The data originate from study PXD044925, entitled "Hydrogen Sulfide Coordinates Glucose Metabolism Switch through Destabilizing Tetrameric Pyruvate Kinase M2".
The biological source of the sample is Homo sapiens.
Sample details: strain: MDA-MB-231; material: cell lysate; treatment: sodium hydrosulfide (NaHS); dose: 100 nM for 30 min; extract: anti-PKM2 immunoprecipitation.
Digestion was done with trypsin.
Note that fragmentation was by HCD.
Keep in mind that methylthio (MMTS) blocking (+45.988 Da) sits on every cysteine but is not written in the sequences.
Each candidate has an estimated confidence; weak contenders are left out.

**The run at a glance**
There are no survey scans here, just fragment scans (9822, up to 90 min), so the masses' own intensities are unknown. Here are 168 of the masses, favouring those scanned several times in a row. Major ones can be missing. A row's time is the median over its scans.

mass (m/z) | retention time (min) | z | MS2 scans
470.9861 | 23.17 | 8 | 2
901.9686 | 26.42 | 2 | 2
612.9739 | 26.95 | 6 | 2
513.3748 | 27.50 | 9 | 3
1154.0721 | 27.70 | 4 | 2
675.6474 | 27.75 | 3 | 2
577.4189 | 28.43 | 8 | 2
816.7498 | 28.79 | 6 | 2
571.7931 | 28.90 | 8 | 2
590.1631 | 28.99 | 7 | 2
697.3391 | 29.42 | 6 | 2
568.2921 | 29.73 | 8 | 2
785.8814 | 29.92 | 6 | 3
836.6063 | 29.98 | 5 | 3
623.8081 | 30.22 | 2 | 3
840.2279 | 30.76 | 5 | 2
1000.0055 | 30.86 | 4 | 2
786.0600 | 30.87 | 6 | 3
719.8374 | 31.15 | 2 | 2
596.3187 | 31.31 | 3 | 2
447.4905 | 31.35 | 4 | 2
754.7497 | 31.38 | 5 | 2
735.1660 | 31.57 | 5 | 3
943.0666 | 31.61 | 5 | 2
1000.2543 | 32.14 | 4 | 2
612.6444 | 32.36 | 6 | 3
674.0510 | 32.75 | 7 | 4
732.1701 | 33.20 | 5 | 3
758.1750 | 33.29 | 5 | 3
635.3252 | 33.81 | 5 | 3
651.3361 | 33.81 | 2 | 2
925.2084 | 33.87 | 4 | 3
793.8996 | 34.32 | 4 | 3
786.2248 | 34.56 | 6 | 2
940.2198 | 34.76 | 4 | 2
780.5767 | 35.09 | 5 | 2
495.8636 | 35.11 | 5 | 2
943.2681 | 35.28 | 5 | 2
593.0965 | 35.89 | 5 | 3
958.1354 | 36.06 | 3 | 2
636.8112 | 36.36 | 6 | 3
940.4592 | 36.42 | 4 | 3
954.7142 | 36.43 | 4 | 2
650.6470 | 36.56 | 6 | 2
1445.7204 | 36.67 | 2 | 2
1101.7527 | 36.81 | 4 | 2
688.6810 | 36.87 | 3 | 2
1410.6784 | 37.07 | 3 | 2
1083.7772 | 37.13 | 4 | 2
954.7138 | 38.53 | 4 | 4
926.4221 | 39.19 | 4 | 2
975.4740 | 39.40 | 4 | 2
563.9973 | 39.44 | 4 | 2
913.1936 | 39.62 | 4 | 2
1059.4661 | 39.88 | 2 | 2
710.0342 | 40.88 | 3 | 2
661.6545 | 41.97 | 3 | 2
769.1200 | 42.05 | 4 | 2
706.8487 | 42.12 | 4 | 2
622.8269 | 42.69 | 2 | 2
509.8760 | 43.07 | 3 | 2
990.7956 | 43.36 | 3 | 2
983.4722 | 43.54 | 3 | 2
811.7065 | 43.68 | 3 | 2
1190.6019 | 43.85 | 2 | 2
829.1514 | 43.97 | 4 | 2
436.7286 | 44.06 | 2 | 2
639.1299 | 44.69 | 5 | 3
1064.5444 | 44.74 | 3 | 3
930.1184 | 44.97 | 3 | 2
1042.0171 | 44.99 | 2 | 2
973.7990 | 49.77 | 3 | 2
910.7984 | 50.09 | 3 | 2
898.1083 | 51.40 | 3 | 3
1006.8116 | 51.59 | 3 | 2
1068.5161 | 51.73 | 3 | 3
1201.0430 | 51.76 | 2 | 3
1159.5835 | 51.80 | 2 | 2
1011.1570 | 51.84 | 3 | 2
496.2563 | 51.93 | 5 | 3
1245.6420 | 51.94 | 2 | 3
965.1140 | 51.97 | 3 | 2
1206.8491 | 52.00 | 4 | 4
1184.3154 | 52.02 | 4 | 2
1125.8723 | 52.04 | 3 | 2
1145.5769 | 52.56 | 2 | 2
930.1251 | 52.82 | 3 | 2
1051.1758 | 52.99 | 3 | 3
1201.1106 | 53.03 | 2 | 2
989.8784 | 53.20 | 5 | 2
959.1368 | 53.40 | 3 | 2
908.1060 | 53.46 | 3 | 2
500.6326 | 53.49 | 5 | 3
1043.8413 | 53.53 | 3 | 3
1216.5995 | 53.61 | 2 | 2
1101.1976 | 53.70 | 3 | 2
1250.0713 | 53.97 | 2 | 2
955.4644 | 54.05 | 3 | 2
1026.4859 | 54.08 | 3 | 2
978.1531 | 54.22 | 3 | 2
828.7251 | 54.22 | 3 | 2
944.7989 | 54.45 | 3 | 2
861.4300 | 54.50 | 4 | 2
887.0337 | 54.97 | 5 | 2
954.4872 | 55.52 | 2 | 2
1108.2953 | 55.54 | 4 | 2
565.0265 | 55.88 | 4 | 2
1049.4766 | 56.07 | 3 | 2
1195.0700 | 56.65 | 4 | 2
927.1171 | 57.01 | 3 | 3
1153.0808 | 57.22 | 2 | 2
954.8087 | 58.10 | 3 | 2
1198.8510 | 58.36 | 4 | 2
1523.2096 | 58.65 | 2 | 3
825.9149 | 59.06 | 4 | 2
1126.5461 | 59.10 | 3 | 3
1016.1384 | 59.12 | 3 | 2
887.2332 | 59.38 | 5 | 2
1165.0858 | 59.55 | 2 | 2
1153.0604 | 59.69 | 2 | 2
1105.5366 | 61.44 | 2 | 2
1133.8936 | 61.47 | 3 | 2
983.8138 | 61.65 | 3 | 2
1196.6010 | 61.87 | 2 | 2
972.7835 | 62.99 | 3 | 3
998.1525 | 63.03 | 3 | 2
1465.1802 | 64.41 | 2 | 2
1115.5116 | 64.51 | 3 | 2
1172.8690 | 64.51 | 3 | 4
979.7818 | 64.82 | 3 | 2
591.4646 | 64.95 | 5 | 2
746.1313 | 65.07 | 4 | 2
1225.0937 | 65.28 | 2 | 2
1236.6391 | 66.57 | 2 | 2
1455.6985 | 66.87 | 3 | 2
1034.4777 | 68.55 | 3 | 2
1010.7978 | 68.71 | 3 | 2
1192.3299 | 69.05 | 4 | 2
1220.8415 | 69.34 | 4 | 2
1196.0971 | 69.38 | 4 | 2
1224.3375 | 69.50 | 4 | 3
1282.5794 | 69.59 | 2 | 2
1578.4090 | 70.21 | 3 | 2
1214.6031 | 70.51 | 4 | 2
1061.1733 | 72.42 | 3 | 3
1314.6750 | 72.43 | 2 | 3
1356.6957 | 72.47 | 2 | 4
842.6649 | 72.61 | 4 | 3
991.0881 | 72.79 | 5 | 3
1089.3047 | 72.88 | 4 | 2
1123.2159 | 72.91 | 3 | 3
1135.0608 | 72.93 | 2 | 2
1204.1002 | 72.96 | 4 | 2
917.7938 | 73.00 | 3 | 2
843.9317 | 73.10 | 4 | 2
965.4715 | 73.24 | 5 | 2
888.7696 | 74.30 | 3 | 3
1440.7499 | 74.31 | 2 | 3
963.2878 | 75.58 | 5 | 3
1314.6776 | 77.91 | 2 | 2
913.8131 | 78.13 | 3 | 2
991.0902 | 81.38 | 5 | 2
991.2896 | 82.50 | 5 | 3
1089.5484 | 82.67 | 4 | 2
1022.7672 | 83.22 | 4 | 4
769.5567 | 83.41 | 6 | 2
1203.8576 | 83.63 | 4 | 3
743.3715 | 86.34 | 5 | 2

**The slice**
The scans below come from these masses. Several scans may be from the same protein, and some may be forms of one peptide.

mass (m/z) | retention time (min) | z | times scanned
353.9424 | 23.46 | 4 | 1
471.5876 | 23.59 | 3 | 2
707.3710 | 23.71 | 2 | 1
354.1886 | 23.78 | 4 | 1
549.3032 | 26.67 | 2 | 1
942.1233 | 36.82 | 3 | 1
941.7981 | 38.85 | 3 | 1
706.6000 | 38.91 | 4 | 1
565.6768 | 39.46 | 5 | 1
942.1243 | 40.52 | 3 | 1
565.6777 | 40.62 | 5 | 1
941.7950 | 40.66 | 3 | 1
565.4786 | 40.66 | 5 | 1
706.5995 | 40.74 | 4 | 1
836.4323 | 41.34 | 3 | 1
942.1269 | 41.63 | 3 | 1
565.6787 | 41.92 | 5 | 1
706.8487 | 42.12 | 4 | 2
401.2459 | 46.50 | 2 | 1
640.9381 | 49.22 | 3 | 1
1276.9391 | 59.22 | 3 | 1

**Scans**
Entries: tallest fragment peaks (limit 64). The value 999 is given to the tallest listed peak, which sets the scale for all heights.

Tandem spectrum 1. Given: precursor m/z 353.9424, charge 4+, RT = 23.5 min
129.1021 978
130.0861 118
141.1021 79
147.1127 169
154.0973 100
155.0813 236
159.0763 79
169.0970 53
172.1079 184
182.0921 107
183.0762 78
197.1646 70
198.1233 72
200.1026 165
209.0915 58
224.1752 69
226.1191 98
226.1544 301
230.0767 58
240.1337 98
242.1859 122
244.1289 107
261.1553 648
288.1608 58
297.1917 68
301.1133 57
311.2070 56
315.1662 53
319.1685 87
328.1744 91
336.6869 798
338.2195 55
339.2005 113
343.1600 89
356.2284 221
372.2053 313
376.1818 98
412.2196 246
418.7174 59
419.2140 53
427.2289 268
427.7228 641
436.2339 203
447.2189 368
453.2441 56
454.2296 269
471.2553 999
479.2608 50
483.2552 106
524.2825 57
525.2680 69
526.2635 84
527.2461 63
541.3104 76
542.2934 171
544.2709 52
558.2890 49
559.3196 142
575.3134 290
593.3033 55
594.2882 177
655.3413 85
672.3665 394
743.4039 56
Peaks accounted for:
y_1-H2O	129.1021
y_1-NH3	130.0861
AP-CO internal	141.1021
y_1	147.1127
AP internal	169.0970
AQ-CO internal	172.1079
AQ internal	200.1026
b_2-H2O	224.1752
PK internal	226.1544
ND internal	230.0767
b_2	242.1859
y_2-NH3	244.1289
y_2	261.1553
y_5 2+	288.1608
APK internal	297.1917
NDA internal	301.1133
KAD internal	315.1662
y_6-NH3 2+	328.1744
y_6 2+	336.6869
b_3-H2O	338.2195
b_3-NH3	339.2005
LND internal	343.1600
b_3	356.2284
y_7 2+	372.2053
y_3	376.1818
PKAD internal	412.2196
y_8-H2O 2+	427.2289
y_8-NH3 2+	427.7228
y_8 2+	436.2339
y_4	447.2189
b_4-H2O	453.2441
b_4-NH3	454.2296
b_4	471.2553
b_5-H2O	524.2825
b_5-NH3	525.2680
PKADN internal	526.2635
b_5	542.2934
y_5-NH3	558.2890
y_5	575.3134
y_6-NH3	655.3413
y_6	672.3665
y_7	743.4039
Best match: KLNDAQAPKADNK (firm, 99%)

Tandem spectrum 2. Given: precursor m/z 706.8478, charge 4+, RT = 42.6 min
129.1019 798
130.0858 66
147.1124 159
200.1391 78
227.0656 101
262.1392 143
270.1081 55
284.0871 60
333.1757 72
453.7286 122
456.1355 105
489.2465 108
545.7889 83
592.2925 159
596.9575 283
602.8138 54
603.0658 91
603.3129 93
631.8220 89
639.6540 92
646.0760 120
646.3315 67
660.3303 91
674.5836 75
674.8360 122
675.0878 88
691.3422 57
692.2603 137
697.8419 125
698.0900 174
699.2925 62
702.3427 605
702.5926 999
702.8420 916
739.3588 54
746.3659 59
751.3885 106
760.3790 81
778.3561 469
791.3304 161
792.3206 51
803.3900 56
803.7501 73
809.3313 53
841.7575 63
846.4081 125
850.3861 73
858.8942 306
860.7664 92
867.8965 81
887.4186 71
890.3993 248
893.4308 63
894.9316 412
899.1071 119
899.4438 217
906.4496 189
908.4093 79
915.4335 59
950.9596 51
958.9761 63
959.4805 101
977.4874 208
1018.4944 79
Peaks accounted for:
y_1-H2O	129.1019
y_1-NH3	130.0858
y_1	147.1124
AK internal	200.1391
b_2-H2O	227.0656
y_2	262.1392
PGD internal	270.1081
b_3-H2O	284.0871
y_3	333.1757
y_9 2+	453.7286
b_5-H2O	456.1355
y_10 2+	489.2465
y_11 2+	545.7889
y_6	592.2925
y_18 3+	596.9575
y_19 3+	639.6540
y_13 2+	660.3303
y_27 4+	674.5836
y_27 4+ 13C	674.8360
y_27 4+ 13C2	675.0878
b_7-H2O	692.2603
precursor-H2O 4+	702.3427
precursor-NH3 4+	702.5926
precursor-NH3 4+ 13C	702.8420
y_22 3+	751.3885
y_15 2+	760.3790
y_8	778.3561
b_8-H2O	791.3304
b_8-NH3	792.3206
y_25 3+	841.7575
y_17 2+	846.4081
b_17-H2O 2+	858.8942
y_26 3+	860.7664
b_17 2+	867.8965
b_9-H2O	890.3993
y_18 2+	894.9316
y_27 3+	899.1071
y_27 3+ 13C	899.4438
y_9	906.4496
b_9	908.4093
b_18-H2O 2+	915.4335
b_19-H2O 2+	950.9596
y_19 2+	958.9761
y_10-H2O	959.4805
y_10	977.4874
b_10-H2O	1018.4944
Best match: EDGN(deam)GVHVVKPGDTVNDIAKAN(deam)GTTADK (good, 95%)

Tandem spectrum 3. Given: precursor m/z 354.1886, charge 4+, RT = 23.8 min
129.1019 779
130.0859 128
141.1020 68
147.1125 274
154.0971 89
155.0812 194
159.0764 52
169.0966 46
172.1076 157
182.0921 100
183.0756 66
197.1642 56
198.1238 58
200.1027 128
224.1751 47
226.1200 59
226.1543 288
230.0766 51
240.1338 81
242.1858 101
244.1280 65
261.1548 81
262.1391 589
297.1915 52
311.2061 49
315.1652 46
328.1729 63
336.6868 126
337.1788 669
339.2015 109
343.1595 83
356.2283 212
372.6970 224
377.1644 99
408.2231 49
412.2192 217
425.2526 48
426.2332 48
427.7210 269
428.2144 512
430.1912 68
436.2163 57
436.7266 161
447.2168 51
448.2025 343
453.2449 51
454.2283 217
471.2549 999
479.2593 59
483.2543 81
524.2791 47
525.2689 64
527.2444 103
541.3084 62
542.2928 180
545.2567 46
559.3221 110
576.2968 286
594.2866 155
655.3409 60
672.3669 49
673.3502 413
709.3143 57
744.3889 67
Relative to scan 1, this peptide measures about 0.98 Da heavier. The peaks in common include scan 1's b_2, b_3, b_4, b_5 and y_1. Shifted by that mass: scan 1's y_2 to 262.1391, y_3 to 377.1644, y_4 to 448.2025, y_5 to 576.2968, y_6 to 673.3502.
Peaks accounted for:
y_1-H2O	129.1019
y_1-NH3	130.0859
AP-CO internal	141.1020
y_1	147.1125
AP internal	169.0966
AQ-CO internal	172.1076
AQ internal	200.1027
b_2-H2O	224.1751
PK internal	226.1543
ND internal	230.0766
b_2	242.1858
y_2-H2O	244.1280
y_2	262.1391
APK internal	297.1915
y_9 3+	315.1652
y_6-H2O 2+	328.1729
y_6 2+	337.1788
b_3-NH3	339.2015
LND internal	343.1595
b_3	356.2283
y_7 2+	372.6970
y_3	377.1644
PKAD internal	412.2192
QAPK internal	425.2526
y_8-H2O 2+	427.7210
y_8-NH3 2+	428.2144
y_4-H2O	430.1912
y_8 2+	436.7266
y_4	448.2025
b_4-H2O	453.2449
b_4-NH3	454.2283
b_4	471.2549
b_5-H2O	524.2791
b_5-NH3	525.2689
PKADN(deam) internal	527.2444
b_5	542.2928
y_5	576.2968
y_6-H2O	655.3409
y_6	673.3502
y_7	744.3889
Best match: KLNDAQAPKADN(deam)K (firm, 99%)

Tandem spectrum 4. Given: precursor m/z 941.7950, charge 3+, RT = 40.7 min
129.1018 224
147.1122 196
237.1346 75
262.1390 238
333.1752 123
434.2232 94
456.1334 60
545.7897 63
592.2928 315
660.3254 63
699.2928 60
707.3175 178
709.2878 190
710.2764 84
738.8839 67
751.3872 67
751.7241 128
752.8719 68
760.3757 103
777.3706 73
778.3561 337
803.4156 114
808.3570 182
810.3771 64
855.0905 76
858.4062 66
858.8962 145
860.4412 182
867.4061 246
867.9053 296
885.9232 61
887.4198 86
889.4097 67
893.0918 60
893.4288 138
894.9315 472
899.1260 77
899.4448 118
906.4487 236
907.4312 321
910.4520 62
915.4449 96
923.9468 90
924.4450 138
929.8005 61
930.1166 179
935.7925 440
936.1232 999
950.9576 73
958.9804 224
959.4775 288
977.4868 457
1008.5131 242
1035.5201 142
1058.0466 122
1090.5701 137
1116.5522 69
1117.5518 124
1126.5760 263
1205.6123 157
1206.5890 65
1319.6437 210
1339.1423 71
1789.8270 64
Against scan 2, this peptide measures about 1.00 Da lighter. Recurring here: scan 2's y_8, y_9, y_10, y_11 2+, y_13 2+, y_15 2+, y_18 2+ and y_19 2+. Shifted by that mass, divided by the ion's charge: scan 2's b_9 to 907.4312, b_17 2+ to 867.4061, y_26 3+ to 860.4412.
Peaks accounted for:
y_1-H2O	129.1018
y_1	147.1122
VH internal	237.1346
y_2	262.1390
y_3	333.1752
y_4	434.2232
b_5-NH3	456.1334
y_11 2+	545.7897
y_6	592.2928
y_13 2+	660.3254
y_7	707.3175
b_7	709.2878
b_15 2+	752.8719
y_15 2+	760.3757
y_8	778.3561
b_8	808.3570
b_17-H2O 2+	858.4062
b_17-NH3 2+	858.8962
y_26 3+	860.4412
b_17 2+	867.4061
b_17 2+ 13C	867.9053
y_18-H2O 2+	885.9232
b_9-H2O	889.4097
y_18 2+	894.9315
y_9	906.4487
b_9	907.4312
b_18 2+	923.9468
b_18 2+ 13C	924.4450
precursor-H2O 3+	935.7925
precursor-NH3 3+	936.1232
b_19-NH3 2+	950.9576
y_19 2+	958.9804
y_19 2+ 13C	959.4775
y_10	977.4868
y_20 2+	1008.5131
b_10	1035.5201
y_21 2+	1058.0466
y_11	1090.5701
b_22 2+	1116.5522
y_22 2+	1126.5760
y_13	1319.6437
b_27 2+	1339.1423
Best match: EDGNGVHVVKPGDTVNDIAKAN(deam)GTTADK (firm, 99%)

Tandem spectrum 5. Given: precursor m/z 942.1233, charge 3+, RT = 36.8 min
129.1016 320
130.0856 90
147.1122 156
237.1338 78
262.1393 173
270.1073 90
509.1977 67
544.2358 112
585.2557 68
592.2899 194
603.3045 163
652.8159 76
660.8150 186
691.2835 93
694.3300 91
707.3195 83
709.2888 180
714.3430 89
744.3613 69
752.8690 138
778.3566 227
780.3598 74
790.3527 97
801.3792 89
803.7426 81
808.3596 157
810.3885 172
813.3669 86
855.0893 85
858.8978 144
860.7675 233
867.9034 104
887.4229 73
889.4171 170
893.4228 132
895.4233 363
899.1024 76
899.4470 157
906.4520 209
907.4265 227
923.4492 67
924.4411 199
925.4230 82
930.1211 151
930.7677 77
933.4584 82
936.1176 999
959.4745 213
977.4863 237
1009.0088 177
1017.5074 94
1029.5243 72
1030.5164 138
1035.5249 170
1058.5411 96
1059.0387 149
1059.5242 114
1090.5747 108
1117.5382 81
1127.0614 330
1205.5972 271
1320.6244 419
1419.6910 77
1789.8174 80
The same neutral mass as scan 2, at another charge, but 6 min earlier. A modification may sit on another residue here, which would move the fragments between the two sites. Recurring here: scan 2's b_17 2+, y_1, y_2, y_6, y_8, y_9, y_10 and y_26 3+.
Peaks accounted for:
y_1-H2O	129.1016
y_1-NH3	130.0856
y_1	147.1122
VH internal	237.1338
y_2	262.1393
PGD internal	270.1073
y_6	592.2899
y_12 2+	603.3045
b_13 2+	652.8159
y_13 2+	660.8150
b_7-H2O	691.2835
b_14-H2O 2+	694.3300
y_7	707.3195
b_7	709.2888
b_15-NH3 2+	744.3613
b_15 2+	752.8690
y_8	778.3566
a_8	780.3598
b_8-H2O	790.3527
b_16-H2O 2+	801.3792
b_8	808.3596
b_16 2+	810.3885
b_17-H2O 2+	858.8978
y_26 3+	860.7675
b_17 2+	867.9034
b_9-H2O	889.4171
y_18 2+	895.4233
y_9	906.4520
b_9	907.4265
b_18 2+	924.4411
precursor-H2O 3+	936.1176
y_19 2+	959.4745
y_10	977.4863
y_20 2+	1009.0088
b_10-H2O	1017.5074
b_10	1035.5249
y_21 2+	1058.5411
y_21 2+ 13C	1059.0387
b_21 2+	1059.5242
y_11	1090.5747
y_22 2+	1127.0614
y_12	1205.5972
y_13	1320.6244
y_14	1419.6910
y_18	1789.8174
Best match: EDGNGVHVVKPGDTVN(deam)DIAKAN(deam)GTTADK (firm, 99%)

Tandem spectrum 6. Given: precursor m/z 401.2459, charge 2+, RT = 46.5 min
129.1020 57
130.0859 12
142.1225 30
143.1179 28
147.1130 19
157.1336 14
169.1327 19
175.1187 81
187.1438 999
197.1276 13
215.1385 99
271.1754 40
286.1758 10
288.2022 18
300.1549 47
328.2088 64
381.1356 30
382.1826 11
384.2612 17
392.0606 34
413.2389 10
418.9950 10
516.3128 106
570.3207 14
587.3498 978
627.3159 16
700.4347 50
Peaks accounted for:
y_1	175.1187
a_2	187.1438
b_2-H2O	197.1276
b_2	215.1385
y_2-NH3	271.1754
b_3	286.1758
y_2	288.2022
IAD internal	300.1549
y_3-NH3	384.2612
IADI internal	413.2389
y_4	516.3128
y_5-NH3	570.3207
y_5	587.3498
y_6	700.4347
Best match: TIADIIR (tentative, 40%) or TLADLIR (tentative, 40%) or none of these (speculative, 20%)
From: T-complex protein 1 subunit gamma (CCT3, P49368) (or a close relative), if the peptide is right

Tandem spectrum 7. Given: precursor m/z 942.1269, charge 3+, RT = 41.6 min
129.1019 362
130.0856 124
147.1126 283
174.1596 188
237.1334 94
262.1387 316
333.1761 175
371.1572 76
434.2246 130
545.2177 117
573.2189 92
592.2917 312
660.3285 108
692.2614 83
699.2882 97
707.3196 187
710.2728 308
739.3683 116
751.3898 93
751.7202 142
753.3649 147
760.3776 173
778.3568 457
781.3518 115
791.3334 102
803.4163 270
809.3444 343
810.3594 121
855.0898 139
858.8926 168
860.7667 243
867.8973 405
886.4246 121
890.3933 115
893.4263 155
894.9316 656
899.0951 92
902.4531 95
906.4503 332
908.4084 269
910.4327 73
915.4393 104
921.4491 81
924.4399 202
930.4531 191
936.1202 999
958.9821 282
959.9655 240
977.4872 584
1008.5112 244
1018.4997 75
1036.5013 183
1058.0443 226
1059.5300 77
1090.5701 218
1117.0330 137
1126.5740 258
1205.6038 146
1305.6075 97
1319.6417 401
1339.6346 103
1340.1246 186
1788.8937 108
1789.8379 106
The same neutral mass as scan 2, in a different charge state. Recurring here: that scan's y_8, y_9, y_10, y_13 2+, y_15 2+, y_18 2+, y_19 2+ and y_26 3+.
Peaks accounted for:
y_1-H2O	129.1019
y_1-NH3	130.0856
y_1	147.1126
VH internal	237.1334
y_2	262.1387
y_3	333.1761
PGDT internal	371.1572
y_4	434.2246
a_6	545.2177
b_6	573.2189
y_6	592.2917
y_13 2+	660.3285
b_7-H2O	692.2614
y_7	707.3196
b_7	710.2728
b_15 2+	753.3649
y_15 2+	760.3776
y_8	778.3568
a_8	781.3518
b_8-H2O	791.3334
b_8	809.3444
b_17-H2O 2+	858.8926
y_26 3+	860.7667
b_17 2+	867.8973
y_18-NH3 2+	886.4246
b_9-H2O	890.3933
y_18 2+	894.9316
y_9	906.4503
b_9	908.4084
b_18-H2O 2+	915.4393
b_18 2+	924.4399
precursor-H2O 3+	936.1202
y_19 2+	958.9821
b_19 2+	959.9655
y_10	977.4872
y_20 2+	1008.5112
b_10-H2O	1018.4997
b_10	1036.5013
y_21 2+	1058.0443
b_21 2+	1059.5300
y_11	1090.5701
b_22 2+	1117.0330
y_22 2+	1126.5740
y_12	1205.6038
b_13	1305.6075
y_13	1319.6417
b_27 2+	1339.6346
b_27 2+ 13C	1340.1246
Best match: EDGN(deam)GVHVVKPGDTVNDIAKAN(deam)GTTADK (good, 90%)

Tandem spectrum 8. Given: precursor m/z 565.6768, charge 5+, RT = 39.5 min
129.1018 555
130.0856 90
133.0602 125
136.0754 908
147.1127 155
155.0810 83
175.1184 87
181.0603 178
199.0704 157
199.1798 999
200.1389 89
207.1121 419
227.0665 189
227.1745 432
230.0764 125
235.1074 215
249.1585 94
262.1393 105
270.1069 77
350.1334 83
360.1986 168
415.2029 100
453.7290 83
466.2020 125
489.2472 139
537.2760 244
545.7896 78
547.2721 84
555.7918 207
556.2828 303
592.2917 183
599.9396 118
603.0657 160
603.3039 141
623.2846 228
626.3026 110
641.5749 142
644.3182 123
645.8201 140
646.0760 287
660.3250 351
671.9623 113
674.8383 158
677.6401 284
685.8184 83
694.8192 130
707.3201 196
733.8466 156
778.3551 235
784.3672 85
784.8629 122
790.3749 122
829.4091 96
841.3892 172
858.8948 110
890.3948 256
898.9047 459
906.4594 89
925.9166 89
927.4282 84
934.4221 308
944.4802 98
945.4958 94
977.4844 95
Same neutral mass as scan 5, in a different charge state, but 3 min later. A modification may sit on another residue here, which would move the fragments between the two sites. The peaks in common include that scan's y_1, y_2, y_6, y_7, y_8, y_9, y_10 and y_12 2+.
Peaks accounted for:
y_1-H2O	129.1018
y_1-NH3	130.0856
y_1	147.1127
b_2-H2O	227.0665
GN(deam)G internal	230.0764
y_2	262.1393
PGD internal	270.1069
y_9 2+	453.7290
y_10 2+	489.2472
y_11-NH3 2+	537.2760
y_11 2+	545.7896
y_6	592.2917
y_12 2+	603.3039
y_13 2+	660.3250
b_14-H2O 2+	694.8192
y_7	707.3201
y_8	778.3551
b_17-H2O 2+	858.8948
b_9-H2O	890.3948
y_9	906.4594
y_10	977.4844
Best match: EDGN(deam)GVHVVKPGDTVNDIAKAN(deam)GTTADK (fair, 80%) or none of these (speculative, 20%)

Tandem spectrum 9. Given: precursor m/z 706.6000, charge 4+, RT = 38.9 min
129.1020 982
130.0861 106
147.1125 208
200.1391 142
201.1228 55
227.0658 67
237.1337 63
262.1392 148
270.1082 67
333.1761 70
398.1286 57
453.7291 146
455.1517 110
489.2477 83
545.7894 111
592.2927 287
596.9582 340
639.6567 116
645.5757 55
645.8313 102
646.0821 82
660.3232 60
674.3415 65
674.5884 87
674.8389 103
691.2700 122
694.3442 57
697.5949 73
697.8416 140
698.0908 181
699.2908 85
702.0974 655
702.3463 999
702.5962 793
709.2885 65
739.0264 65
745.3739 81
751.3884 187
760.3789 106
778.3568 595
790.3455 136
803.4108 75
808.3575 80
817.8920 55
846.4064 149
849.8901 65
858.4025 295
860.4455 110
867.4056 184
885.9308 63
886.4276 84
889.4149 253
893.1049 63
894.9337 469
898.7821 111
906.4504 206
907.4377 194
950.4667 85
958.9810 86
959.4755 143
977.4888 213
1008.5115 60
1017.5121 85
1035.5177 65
The same neutral mass as scan 4, in a different charge state, but 2 min earlier. Recurring here: scan 4's y_10, y_11 2+, y_13 2+, y_15 2+, y_18 2+, y_19 2+, y_20 2+ and y_26 3+.
Peaks accounted for:
y_1-H2O	129.1020
y_1-NH3	130.0861
y_1	147.1125
AK internal	200.1391
TV internal	201.1228
b_2-H2O	227.0658
VH internal	237.1337
y_2	262.1392
PGD internal	270.1082
y_3	333.1761
b_4-H2O	398.1286
y_9 2+	453.7291
b_5-H2O	455.1517
y_10 2+	489.2477
y_11 2+	545.7894
y_6	592.2927
y_18 3+	596.9582
y_19 3+	639.6567
y_13 2+	660.3232
y_27 4+	674.3415
y_27 4+ 13C	674.5884
y_27 4+ 13C2	674.8389
precursor-H2O 4+	702.0974
precursor-NH3 4+	702.3463
precursor-NH3 4+ 13C	702.5962
b_7	709.2885
y_22 3+	751.3884
y_15 2+	760.3789
y_8	778.3568
b_8-H2O	790.3455
y_24 3+	803.4108
b_8	808.3575
y_16 2+	817.8920
y_17 2+	846.4064
b_17-H2O 2+	858.4025
y_26 3+	860.4455
b_17 2+	867.4056
y_18-H2O 2+	885.9308
y_18-NH3 2+	886.4276
b_9-H2O	889.4149
y_18 2+	894.9337
y_27 3+	898.7821
y_9	906.4504
b_19-H2O 2+	950.4667
y_19 2+	958.9810
b_19 2+	959.4755
y_10	977.4888
y_20 2+	1008.5115
b_10-H2O	1017.5121
b_10	1035.5177
Best match: EDGNGVHVVKPGDTVNDIAKAN(deam)GTTADK (good, 95%)

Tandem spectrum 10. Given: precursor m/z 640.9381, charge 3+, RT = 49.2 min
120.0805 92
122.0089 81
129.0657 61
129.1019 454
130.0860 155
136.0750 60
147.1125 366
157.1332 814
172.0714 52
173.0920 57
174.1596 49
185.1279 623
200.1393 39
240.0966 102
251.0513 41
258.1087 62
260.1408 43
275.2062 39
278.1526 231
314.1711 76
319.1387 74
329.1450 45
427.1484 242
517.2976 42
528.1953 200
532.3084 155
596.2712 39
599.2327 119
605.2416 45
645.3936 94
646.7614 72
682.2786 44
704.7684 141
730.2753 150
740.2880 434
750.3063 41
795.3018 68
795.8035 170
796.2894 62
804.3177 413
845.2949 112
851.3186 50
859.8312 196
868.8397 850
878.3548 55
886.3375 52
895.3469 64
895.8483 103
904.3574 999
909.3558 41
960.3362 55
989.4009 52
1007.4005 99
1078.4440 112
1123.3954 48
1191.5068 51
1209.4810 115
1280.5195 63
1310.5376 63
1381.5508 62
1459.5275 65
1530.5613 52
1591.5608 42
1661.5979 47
Peaks accounted for:
y_1-H2O	129.1019
y_1-NH3	130.0860
immonium Y	136.0750
y_1	147.1125
a_2	157.1332
AT internal	173.0920
b_2	185.1279
EQ-H2O internal	240.0966
TC internal	251.0513
EQ internal	258.1087
y_2-H2O	260.1408
y_2	278.1526
b_3	314.1711
AEQ internal	329.1450
y_3	427.1484
y_4	528.1953
b_10 2+	596.2712
y_5	599.2327
y_11 2+	704.7684
y_6	730.2753
y_12 2+	740.2880
y_13-H2O 2+	795.3018
y_13-NH3 2+	795.8035
y_13 2+	804.3177
y_7	845.2949
y_14-H2O 2+	859.8312
y_14 2+	868.8397
y_15-H2O 2+	895.3469
y_15-NH3 2+	895.8483
y_15 2+	904.3574
y_8	960.3362
y_9	1123.3954
Best match: LAEQAERYDDMATCMK (firm, 99%)
From: 14-3-3 protein theta (YWHAQ, P27348)

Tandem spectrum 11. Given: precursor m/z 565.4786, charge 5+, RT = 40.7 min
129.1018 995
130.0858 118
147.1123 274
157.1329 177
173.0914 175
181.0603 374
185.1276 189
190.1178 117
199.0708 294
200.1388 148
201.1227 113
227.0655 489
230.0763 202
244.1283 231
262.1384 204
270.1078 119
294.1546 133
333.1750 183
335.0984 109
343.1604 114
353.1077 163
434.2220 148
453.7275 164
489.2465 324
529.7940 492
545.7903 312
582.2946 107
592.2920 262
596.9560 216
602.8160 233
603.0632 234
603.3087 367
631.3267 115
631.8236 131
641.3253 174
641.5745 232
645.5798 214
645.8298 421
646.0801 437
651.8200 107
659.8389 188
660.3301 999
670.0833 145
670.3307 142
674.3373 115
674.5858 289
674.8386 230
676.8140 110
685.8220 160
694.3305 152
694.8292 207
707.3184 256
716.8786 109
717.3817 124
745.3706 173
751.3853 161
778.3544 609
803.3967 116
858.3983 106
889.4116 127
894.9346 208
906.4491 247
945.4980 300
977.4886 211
Same neutral mass as scan 4, at another charge and at about the same time. The peaks in common include scan 4's y_4, y_6, y_7, y_8, y_9, y_10, y_11 2+ and y_18 2+.
Peaks accounted for:
y_1-H2O	129.1018
y_1-NH3	130.0858
y_1	147.1123
IA-CO internal	157.1329
TA internal	173.0914
IA internal	185.1276
AK internal	200.1388
TV internal	201.1227
b_2-H2O	227.0655
ND internal	230.0763
y_2-H2O	244.1283
y_2	262.1384
PGD internal	270.1078
GVH internal	294.1546
y_3	333.1750
NDI internal	343.1604
y_4	434.2220
y_9 2+	453.7275
y_10 2+	489.2465
y_11 2+	545.7903
y_6	592.2920
y_18 3+	596.9560
b_14-H2O 2+	694.3305
b_14-NH3 2+	694.8292
y_7	707.3184
y_22 3+	751.3853
y_8	778.3544
b_17-H2O 2+	858.3983
b_9-H2O	889.4116
y_18 2+	894.9346
y_9	906.4491
y_10	977.4886
Best match: EDGNGVHVVKPGDTVNDIAKAN(deam)GTTADK (firm, 98%)

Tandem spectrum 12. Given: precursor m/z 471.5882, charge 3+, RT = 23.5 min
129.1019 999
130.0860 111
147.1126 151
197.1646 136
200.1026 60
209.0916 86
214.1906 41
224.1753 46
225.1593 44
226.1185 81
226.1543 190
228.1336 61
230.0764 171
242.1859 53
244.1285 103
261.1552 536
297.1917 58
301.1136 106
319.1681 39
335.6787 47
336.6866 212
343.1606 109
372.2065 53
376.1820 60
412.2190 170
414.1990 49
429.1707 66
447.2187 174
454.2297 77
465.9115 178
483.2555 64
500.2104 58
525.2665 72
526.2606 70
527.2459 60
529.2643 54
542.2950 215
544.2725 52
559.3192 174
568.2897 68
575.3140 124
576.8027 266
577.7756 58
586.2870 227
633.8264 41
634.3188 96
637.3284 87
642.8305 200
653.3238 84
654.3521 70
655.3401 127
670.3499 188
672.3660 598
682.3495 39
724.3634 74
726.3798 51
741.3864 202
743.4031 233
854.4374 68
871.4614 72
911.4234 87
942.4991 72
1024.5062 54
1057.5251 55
The same neutral mass as scan 1, in a different charge state and at about the same time. Recurring here: that scan's y_2, y_3, y_4, y_5, y_6, y_6 2+, y_7 and y_7 2+.
Peaks accounted for:
y_1-H2O	129.1019
y_1-NH3	130.0860
y_1	147.1126
AQ internal	200.1026
a_2	214.1906
b_2-H2O	224.1753
b_2-NH3	225.1593
PK internal	226.1543
LN internal	228.1336
ND internal	230.0764
b_2	242.1859
y_2-NH3	244.1285
y_2	261.1552
APK internal	297.1917
NDA internal	301.1136
b_6 2+	335.6787
y_6 2+	336.6866
LND internal	343.1606
y_7 2+	372.2065
y_3	376.1820
PKAD internal	412.2190
LNDA internal	414.1990
NDAQ internal	429.1707
y_4	447.2187
b_4-NH3	454.2297
precursor-NH3 3+	465.9115
b_5-NH3	525.2665
PKADN internal	526.2606
y_10 2+	529.2643
b_5	542.2950
b_11-NH3 2+	568.2897
y_5	575.3140
b_11 2+	576.8027
y_11-NH3 2+	577.7756
y_11 2+	586.2870
b_12 2+	633.8264
y_12-NH3 2+	634.3188
y_12 2+	642.8305
b_6-NH3	653.3238
y_6-H2O	654.3521
y_6-NH3	655.3401
b_6	670.3499
y_6	672.3660
b_7-NH3	724.3634
y_7-NH3	726.3798
b_7	741.3864
y_7	743.4031
y_8-NH3	854.4374
y_8	871.4614
y_9	942.4991
y_10	1057.5251
Best match: KLNDAQAPKADNK (firm, 99%)

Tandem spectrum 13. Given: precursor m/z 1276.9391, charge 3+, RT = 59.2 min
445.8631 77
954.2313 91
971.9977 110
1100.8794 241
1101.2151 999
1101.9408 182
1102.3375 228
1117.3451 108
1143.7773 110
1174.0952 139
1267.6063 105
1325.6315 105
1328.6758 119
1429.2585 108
Peaks accounted for: nothing assigned
Best match: unassigned

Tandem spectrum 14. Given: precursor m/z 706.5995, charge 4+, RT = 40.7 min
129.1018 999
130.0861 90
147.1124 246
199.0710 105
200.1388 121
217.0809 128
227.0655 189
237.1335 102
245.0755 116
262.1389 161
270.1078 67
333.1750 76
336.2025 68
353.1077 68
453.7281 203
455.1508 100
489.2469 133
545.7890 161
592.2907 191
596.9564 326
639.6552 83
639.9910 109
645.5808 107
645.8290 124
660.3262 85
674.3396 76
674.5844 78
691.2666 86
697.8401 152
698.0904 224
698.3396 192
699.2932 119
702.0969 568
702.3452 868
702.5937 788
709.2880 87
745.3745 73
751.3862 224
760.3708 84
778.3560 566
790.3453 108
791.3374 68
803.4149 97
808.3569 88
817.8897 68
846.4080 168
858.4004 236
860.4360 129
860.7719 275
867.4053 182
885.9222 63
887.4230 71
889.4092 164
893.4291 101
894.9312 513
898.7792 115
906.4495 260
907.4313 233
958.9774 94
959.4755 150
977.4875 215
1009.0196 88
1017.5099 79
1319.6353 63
The same precursor as scan 9, but 2 min later. The peaks in common include scan 9's y_18 3+, y_19 2+, y_19 3+, y_22 3+, y_24 3+, y_26 3+, y_27 3+ and y_27 4+.
Peaks accounted for:
y_1-H2O	129.1018
y_1-NH3	130.0861
y_1	147.1124
AK internal	200.1388
a_2	217.0809
b_2-H2O	227.0655
VH internal	237.1335
b_2	245.0755
y_2	262.1389
PGD internal	270.1078
y_3	333.1750
VHV internal	336.2025
y_9 2+	453.7281
b_5-H2O	455.1508
y_10 2+	489.2469
y_11 2+	545.7890
y_6	592.2907
y_18 3+	596.9564
y_19 3+	639.6552
y_19 3+ 13C	639.9910
y_26 4+	645.5808
y_26 4+ 13C	645.8290
y_13 2+	660.3262
y_27 4+	674.3396
y_27 4+ 13C	674.5844
precursor-H2O 4+	702.0969
precursor-NH3 4+	702.3452
precursor-NH3 4+ 13C	702.5937
b_7	709.2880
y_22 3+	751.3862
y_8	778.3560
b_8-H2O	790.3453
y_24 3+	803.4149
b_8	808.3569
y_16 2+	817.8897
y_17 2+	846.4080
b_17-H2O 2+	858.4004
y_26 3+	860.4360
y_26 3+ 13C	860.7719
b_17 2+	867.4053
y_18-H2O 2+	885.9222
b_9-H2O	889.4092
y_18 2+	894.9312
y_27 3+	898.7792
y_9	906.4495
b_9	907.4313
y_19 2+	958.9774
y_19 2+ 13C	959.4755
y_10	977.4875
b_10-H2O	1017.5099
y_13	1319.6353
Best match: EDGNGVHVVKPGDTVNDIAKAN(deam)GTTADK (good, 95%)

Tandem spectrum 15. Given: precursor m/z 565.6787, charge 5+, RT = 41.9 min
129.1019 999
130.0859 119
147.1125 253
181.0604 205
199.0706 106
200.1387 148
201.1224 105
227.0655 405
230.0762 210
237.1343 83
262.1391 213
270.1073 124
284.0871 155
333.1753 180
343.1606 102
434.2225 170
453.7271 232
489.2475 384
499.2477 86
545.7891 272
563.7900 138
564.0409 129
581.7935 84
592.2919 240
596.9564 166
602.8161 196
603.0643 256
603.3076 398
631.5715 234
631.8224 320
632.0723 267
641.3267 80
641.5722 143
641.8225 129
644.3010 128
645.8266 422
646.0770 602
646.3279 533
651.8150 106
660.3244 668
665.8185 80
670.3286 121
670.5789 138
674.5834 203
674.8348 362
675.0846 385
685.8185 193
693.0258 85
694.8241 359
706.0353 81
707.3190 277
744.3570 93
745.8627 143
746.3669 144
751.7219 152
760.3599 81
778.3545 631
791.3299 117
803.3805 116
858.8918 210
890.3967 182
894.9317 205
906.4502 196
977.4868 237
The same neutral mass as scan 7, at another charge and at about the same time. The peaks in common include scan 7's y_4, y_6, y_7, y_8, y_9, y_10, y_13 2+ and y_18 2+.
Peaks accounted for:
y_1-H2O	129.1019
y_1-NH3	130.0859
y_1	147.1125
AK internal	200.1387
TV internal	201.1224
b_2-H2O	227.0655
ND internal	230.0762
VH internal	237.1343
y_2	262.1391
PGD internal	270.1073
b_3-H2O	284.0871
y_3	333.1753
NDI internal	343.1606
y_4	434.2225
y_9 2+	453.7271
y_10 2+	489.2475
y_11 2+	545.7891
y_6	592.2919
y_18 3+	596.9564
y_12 2+	603.3076
b_13-H2O 2+	644.3010
y_13-NH3 2+	651.8150
y_13 2+	660.3244
b_14-H2O 2+	694.8241
y_7	707.3190
b_15-H2O 2+	744.3570
y_8	778.3545
b_8-H2O	791.3299
b_17-H2O 2+	858.8918
b_9-H2O	890.3967
y_18 2+	894.9317
y_9	906.4502
y_10	977.4868
Best match: EDGN(deam)GVHVVKPGDTVNDIAKAN(deam)GTTADK (fair, 80%) or none of these (speculative, 20%)

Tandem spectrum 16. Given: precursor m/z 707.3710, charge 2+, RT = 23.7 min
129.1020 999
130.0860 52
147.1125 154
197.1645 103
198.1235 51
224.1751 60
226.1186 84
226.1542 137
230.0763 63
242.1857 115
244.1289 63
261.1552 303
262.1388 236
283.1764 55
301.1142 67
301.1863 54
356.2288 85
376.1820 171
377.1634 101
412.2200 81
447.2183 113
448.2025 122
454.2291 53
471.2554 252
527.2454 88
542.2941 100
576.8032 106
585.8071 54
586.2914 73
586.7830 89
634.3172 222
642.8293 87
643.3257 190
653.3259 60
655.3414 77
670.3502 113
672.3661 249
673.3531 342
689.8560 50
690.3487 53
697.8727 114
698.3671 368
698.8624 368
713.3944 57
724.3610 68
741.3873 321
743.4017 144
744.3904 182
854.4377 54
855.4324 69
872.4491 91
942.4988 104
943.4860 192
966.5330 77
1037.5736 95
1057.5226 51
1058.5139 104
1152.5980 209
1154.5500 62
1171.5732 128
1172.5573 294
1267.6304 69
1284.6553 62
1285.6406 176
The same neutral mass as scan 3, at another charge and at about the same time. Recurring here: scan 3's b_4, b_5, y_1, y_2, y_3, y_4, y_6 and y_7.
Peaks accounted for:
y_1-H2O	129.1020
y_1-NH3	130.0860
y_1	147.1125
b_2-H2O	224.1751
PK internal	226.1542
ND internal	230.0763
b_2	242.1857
y_2-H2O	244.1289
y_2	262.1388
NDA internal	301.1142
b_3	356.2288
y_3	377.1634
PKAD internal	412.2200
y_4	448.2025
b_4-NH3	454.2291
b_4	471.2554
PKADN(deam) internal	527.2454
b_5	542.2941
b_11 2+	576.8032
y_11 2+	586.7830
b_12 2+	634.3172
y_12 2+	643.3257
b_6-NH3	653.3259
y_6-H2O	655.3414
b_6	670.3502
y_6	673.3531
precursor-H2O 2+	698.3671
precursor-NH3 2+	698.8624
a_7	713.3944
b_7-NH3	724.3610
b_7	741.3873
y_7	744.3904
y_8-H2O	854.4377
y_8-NH3	855.4324
y_8	872.4491
y_9	943.4860
b_9	966.5330
b_10	1037.5736
y_10	1058.5139
b_11	1152.5980
y_11-H2O	1154.5500
y_11	1172.5573
b_12	1267.6304
y_12	1285.6406
Best match: KLNDAQAPKADN(deam)K (firm, 99%)

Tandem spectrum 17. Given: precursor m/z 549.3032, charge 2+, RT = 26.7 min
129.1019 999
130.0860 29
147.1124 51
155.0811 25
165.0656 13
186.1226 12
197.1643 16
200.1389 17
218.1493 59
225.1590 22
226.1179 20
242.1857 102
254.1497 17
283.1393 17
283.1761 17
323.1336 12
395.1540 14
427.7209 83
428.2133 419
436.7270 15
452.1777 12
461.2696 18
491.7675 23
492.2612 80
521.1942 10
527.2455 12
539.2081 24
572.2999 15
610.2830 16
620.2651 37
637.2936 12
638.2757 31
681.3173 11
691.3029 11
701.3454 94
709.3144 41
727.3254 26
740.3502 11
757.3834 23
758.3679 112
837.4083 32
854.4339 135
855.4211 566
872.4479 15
Peaks accounted for: nothing assigned
Best match: unknown

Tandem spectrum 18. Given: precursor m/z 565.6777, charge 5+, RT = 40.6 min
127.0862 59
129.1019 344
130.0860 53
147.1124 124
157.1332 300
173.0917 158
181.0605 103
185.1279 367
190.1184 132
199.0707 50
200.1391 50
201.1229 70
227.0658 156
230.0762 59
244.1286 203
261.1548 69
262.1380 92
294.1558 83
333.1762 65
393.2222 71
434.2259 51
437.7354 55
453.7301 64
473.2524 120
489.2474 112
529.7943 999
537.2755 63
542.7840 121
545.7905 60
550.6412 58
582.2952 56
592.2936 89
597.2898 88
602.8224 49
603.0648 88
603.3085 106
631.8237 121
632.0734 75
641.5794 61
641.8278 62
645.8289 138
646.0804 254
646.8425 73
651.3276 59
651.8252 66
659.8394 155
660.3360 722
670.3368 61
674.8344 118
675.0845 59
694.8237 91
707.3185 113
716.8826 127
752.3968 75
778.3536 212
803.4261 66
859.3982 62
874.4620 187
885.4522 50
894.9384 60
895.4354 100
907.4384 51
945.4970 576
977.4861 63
Same neutral mass as scan 5, in a different charge state, but 4 min later. A modification may sit on another residue here, which would move the fragments between the two sites. The peaks in common include scan 5's y_1, y_2, y_6, y_7, y_8, y_10 and y_12 2+.
Peaks accounted for:
y_1-H2O	129.1019
y_1-NH3	130.0860
y_1	147.1124
b_2-H2O	227.0658
GN(deam)G internal	230.0762
y_2-H2O	244.1286
y_2	262.1380
GVH internal	294.1558
y_3	333.1762
GVHV internal	393.2222
y_4	434.2259
y_9 2+	453.7301
y_10 2+	489.2474
y_11-NH3 2+	537.2755
y_11 2+	545.7905
y_6	592.2936
y_12 2+	603.3085
y_13-H2O 2+	651.3276
y_13-NH3 2+	651.8252
y_13 2+	660.3360
b_14-H2O 2+	694.8237
y_7	707.3185
y_8	778.3536
y_24 3+	803.4261
b_17-NH3 2+	859.3982
y_18 2+	894.9384
y_18 2+ 13C	895.4354
y_10	977.4861
Best match: EDGN(deam)GVHVVKPGDTVNDIAKAN(deam)GTTADK (fair, 75%) or EDGNGVHVVKPGDTVN(deam)DIAKAN(deam)GTTADK (speculative, 10%) or EDGNGVHVVKPGDTVNDIAKAN(deam)GTTADK with an M+1 precursor (speculative, 5%)

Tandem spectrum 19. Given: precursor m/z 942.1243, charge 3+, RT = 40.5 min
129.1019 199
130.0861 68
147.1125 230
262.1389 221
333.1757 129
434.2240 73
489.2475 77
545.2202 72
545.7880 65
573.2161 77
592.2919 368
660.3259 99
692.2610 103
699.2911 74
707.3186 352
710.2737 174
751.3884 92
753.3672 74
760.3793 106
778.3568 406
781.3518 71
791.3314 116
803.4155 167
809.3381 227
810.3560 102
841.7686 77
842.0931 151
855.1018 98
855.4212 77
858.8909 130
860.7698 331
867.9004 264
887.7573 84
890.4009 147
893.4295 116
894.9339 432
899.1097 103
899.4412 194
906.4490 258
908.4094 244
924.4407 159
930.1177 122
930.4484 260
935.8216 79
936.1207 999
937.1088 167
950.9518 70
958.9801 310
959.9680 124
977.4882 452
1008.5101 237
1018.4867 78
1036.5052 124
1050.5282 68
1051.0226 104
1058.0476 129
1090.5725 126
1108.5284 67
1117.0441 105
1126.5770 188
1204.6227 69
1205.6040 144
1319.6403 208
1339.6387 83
Same precursor as scan 5, but 4 min later. A modification may sit on another residue here, which would move the fragments between the two sites. Recurring here: scan 5's y_6, y_7, y_8, y_9, y_10, y_11, y_12 and y_26 3+.
Peaks accounted for:
y_1-H2O	129.1019
y_1-NH3	130.0861
y_1	147.1125
y_2	262.1389
y_3	333.1757
y_4	434.2240
y_10 2+	489.2475
a_6	545.2202
y_11 2+	545.7880
b_6	573.2161
y_6	592.2919
y_13 2+	660.3259
b_7-H2O	692.2610
y_7	707.3186
b_7	710.2737
b_15 2+	753.3672
y_15 2+	760.3793
y_8	778.3568
a_8	781.3518
b_8-H2O	791.3314
b_8	809.3381
b_17-H2O 2+	858.8909
y_26 3+	860.7698
b_17 2+	867.9004
b_9-H2O	890.4009
y_18 2+	894.9339
y_27 3+	899.1097
y_27 3+ 13C	899.4412
y_9	906.4490
b_9	908.4094
b_18 2+	924.4407
precursor-H2O 3+	936.1207
b_19-H2O 2+	950.9518
y_19 2+	958.9801
b_19 2+	959.9680
y_10	977.4882
y_20 2+	1008.5101
b_10-H2O	1018.4867
b_10	1036.5052
b_21-H2O 2+	1050.5282
b_21-H2O 2+ 13C	1051.0226
y_21 2+	1058.0476
y_11	1090.5725
b_22-NH3 2+	1108.5284
b_22 2+	1117.0441
y_22 2+	1126.5770
y_24 2+	1204.6227
y_12	1205.6040
y_13	1319.6403
b_27 2+	1339.6387
Best match: EDGN(deam)GVHVVKPGDTVNDIAKAN(deam)GTTADK (good, 90%)

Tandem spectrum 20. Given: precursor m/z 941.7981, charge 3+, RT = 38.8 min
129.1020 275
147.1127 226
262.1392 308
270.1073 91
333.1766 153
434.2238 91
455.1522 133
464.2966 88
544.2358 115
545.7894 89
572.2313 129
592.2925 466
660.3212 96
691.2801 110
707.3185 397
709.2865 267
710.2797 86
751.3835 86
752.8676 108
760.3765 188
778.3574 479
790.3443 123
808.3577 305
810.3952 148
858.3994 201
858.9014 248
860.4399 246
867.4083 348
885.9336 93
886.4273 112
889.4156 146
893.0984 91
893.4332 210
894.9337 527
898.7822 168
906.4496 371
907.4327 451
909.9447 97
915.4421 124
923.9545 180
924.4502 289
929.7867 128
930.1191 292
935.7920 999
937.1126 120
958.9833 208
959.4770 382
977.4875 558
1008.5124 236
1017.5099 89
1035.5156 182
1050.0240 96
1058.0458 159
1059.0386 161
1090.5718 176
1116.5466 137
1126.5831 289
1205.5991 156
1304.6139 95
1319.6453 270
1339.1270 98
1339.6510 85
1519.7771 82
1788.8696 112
The same neutral mass as scan 9, at another charge and at about the same time. Shared peaks include that scan's y_11 2+, y_13 2+, y_15 2+, y_18 2+, y_19 2+, y_20 2+, y_26 3+ and y_27 3+.
Peaks accounted for:
y_1-H2O	129.1020
y_1	147.1127
y_2	262.1392
PGD internal	270.1073
y_3	333.1766
y_4	434.2238
b_5-H2O	455.1522
HVVK internal	464.2966
a_6	544.2358
y_11 2+	545.7894
b_6	572.2313
y_6	592.2925
y_13 2+	660.3212
b_7-H2O	691.2801
y_7	707.3185
b_7	709.2865
y_15-H2O 2+	751.3835
b_15 2+	752.8676
y_15 2+	760.3765
y_8	778.3574
b_8-H2O	790.3443
b_8	808.3577
b_17-H2O 2+	858.3994
b_17-NH3 2+	858.9014
y_26 3+	860.4399
b_17 2+	867.4083
y_18-H2O 2+	885.9336
y_18-NH3 2+	886.4273
b_9-H2O	889.4156
y_18 2+	894.9337
y_27 3+	898.7822
y_9	906.4496
b_9	907.4327
b_18-NH3 2+	915.4421
b_18 2+	923.9545
b_18 2+ 13C	924.4502
precursor-H2O 3+	935.7920
y_19 2+	958.9833
b_19 2+	959.4770
y_10	977.4875
y_20 2+	1008.5124
b_10-H2O	1017.5099
b_10	1035.5156
b_21-H2O 2+	1050.0240
y_21 2+	1058.0458
b_21 2+	1059.0386
y_11	1090.5718
b_22 2+	1116.5466
y_22 2+	1126.5831
y_12	1205.5991
b_13	1304.6139
y_13	1319.6453
b_27 2+	1339.1270
y_15	1519.7771
y_18	1788.8696
Best match: EDGNGVHVVKPGDTVNDIAKAN(deam)GTTADK (firm, 99%)

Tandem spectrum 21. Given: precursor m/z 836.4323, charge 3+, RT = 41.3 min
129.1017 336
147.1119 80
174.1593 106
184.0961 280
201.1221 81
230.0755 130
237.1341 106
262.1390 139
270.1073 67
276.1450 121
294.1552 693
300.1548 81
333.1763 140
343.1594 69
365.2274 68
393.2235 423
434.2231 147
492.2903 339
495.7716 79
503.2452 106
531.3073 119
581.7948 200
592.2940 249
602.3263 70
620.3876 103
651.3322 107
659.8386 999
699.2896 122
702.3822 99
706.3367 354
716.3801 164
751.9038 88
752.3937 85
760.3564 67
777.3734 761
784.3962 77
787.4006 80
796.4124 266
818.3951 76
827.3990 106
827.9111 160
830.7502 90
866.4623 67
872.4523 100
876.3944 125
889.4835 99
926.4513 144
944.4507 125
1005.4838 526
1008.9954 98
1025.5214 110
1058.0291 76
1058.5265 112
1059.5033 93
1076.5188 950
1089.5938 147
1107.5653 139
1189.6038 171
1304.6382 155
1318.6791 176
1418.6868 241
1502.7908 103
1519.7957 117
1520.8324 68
Peaks accounted for: nothing assigned
Best match: no peptide assigned

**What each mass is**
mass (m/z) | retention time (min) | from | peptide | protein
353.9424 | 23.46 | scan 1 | KLNDAQAPKADNK | -
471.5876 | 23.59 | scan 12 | KLNDAQAPKADNK | -
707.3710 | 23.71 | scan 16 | KLNDAQAPKADN(deam)K | -
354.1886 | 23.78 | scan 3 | KLNDAQAPKADN(deam)K | -
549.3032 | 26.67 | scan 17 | unassigned | -
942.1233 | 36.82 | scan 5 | EDGNGVHVVKPGDTVN(deam)DIAKAN(deam)GTTADK | -
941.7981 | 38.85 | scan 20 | EDGNGVHVVKPGDTVNDIAKAN(deam)GTTADK | -
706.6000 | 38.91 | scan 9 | EDGNGVHVVKPGDTVNDIAKAN(deam)GTTADK | -
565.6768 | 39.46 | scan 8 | EDGN(deam)GVHVVKPGDTVNDIAKAN(deam)GTTADK (uncertain) | -
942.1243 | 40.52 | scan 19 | EDGN(deam)GVHVVKPGDTVNDIAKAN(deam)GTTADK | -
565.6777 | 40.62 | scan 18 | EDGN(deam)GVHVVKPGDTVNDIAKAN(deam)GTTADK (modification uncertain) | -
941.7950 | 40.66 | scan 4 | EDGNGVHVVKPGDTVNDIAKAN(deam)GTTADK | -
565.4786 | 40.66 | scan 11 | EDGNGVHVVKPGDTVNDIAKAN(deam)GTTADK | -
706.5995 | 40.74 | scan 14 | EDGNGVHVVKPGDTVNDIAKAN(deam)GTTADK | -
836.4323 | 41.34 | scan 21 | unassigned | -
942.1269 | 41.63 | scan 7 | EDGN(deam)GVHVVKPGDTVNDIAKAN(deam)GTTADK | -
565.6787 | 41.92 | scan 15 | EDGN(deam)GVHVVKPGDTVNDIAKAN(deam)GTTADK (uncertain) | -
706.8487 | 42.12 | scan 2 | EDGN(deam)GVHVVKPGDTVNDIAKAN(deam)GTTADK | -
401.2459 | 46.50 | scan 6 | TIADIIR (only a guess) | CCT3 (or a close relative), if the peptide is right
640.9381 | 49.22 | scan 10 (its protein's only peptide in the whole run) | LAEQAERYDDMATCMK | YWHAQ (rests on one peptide)
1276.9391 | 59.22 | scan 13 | unassigned | -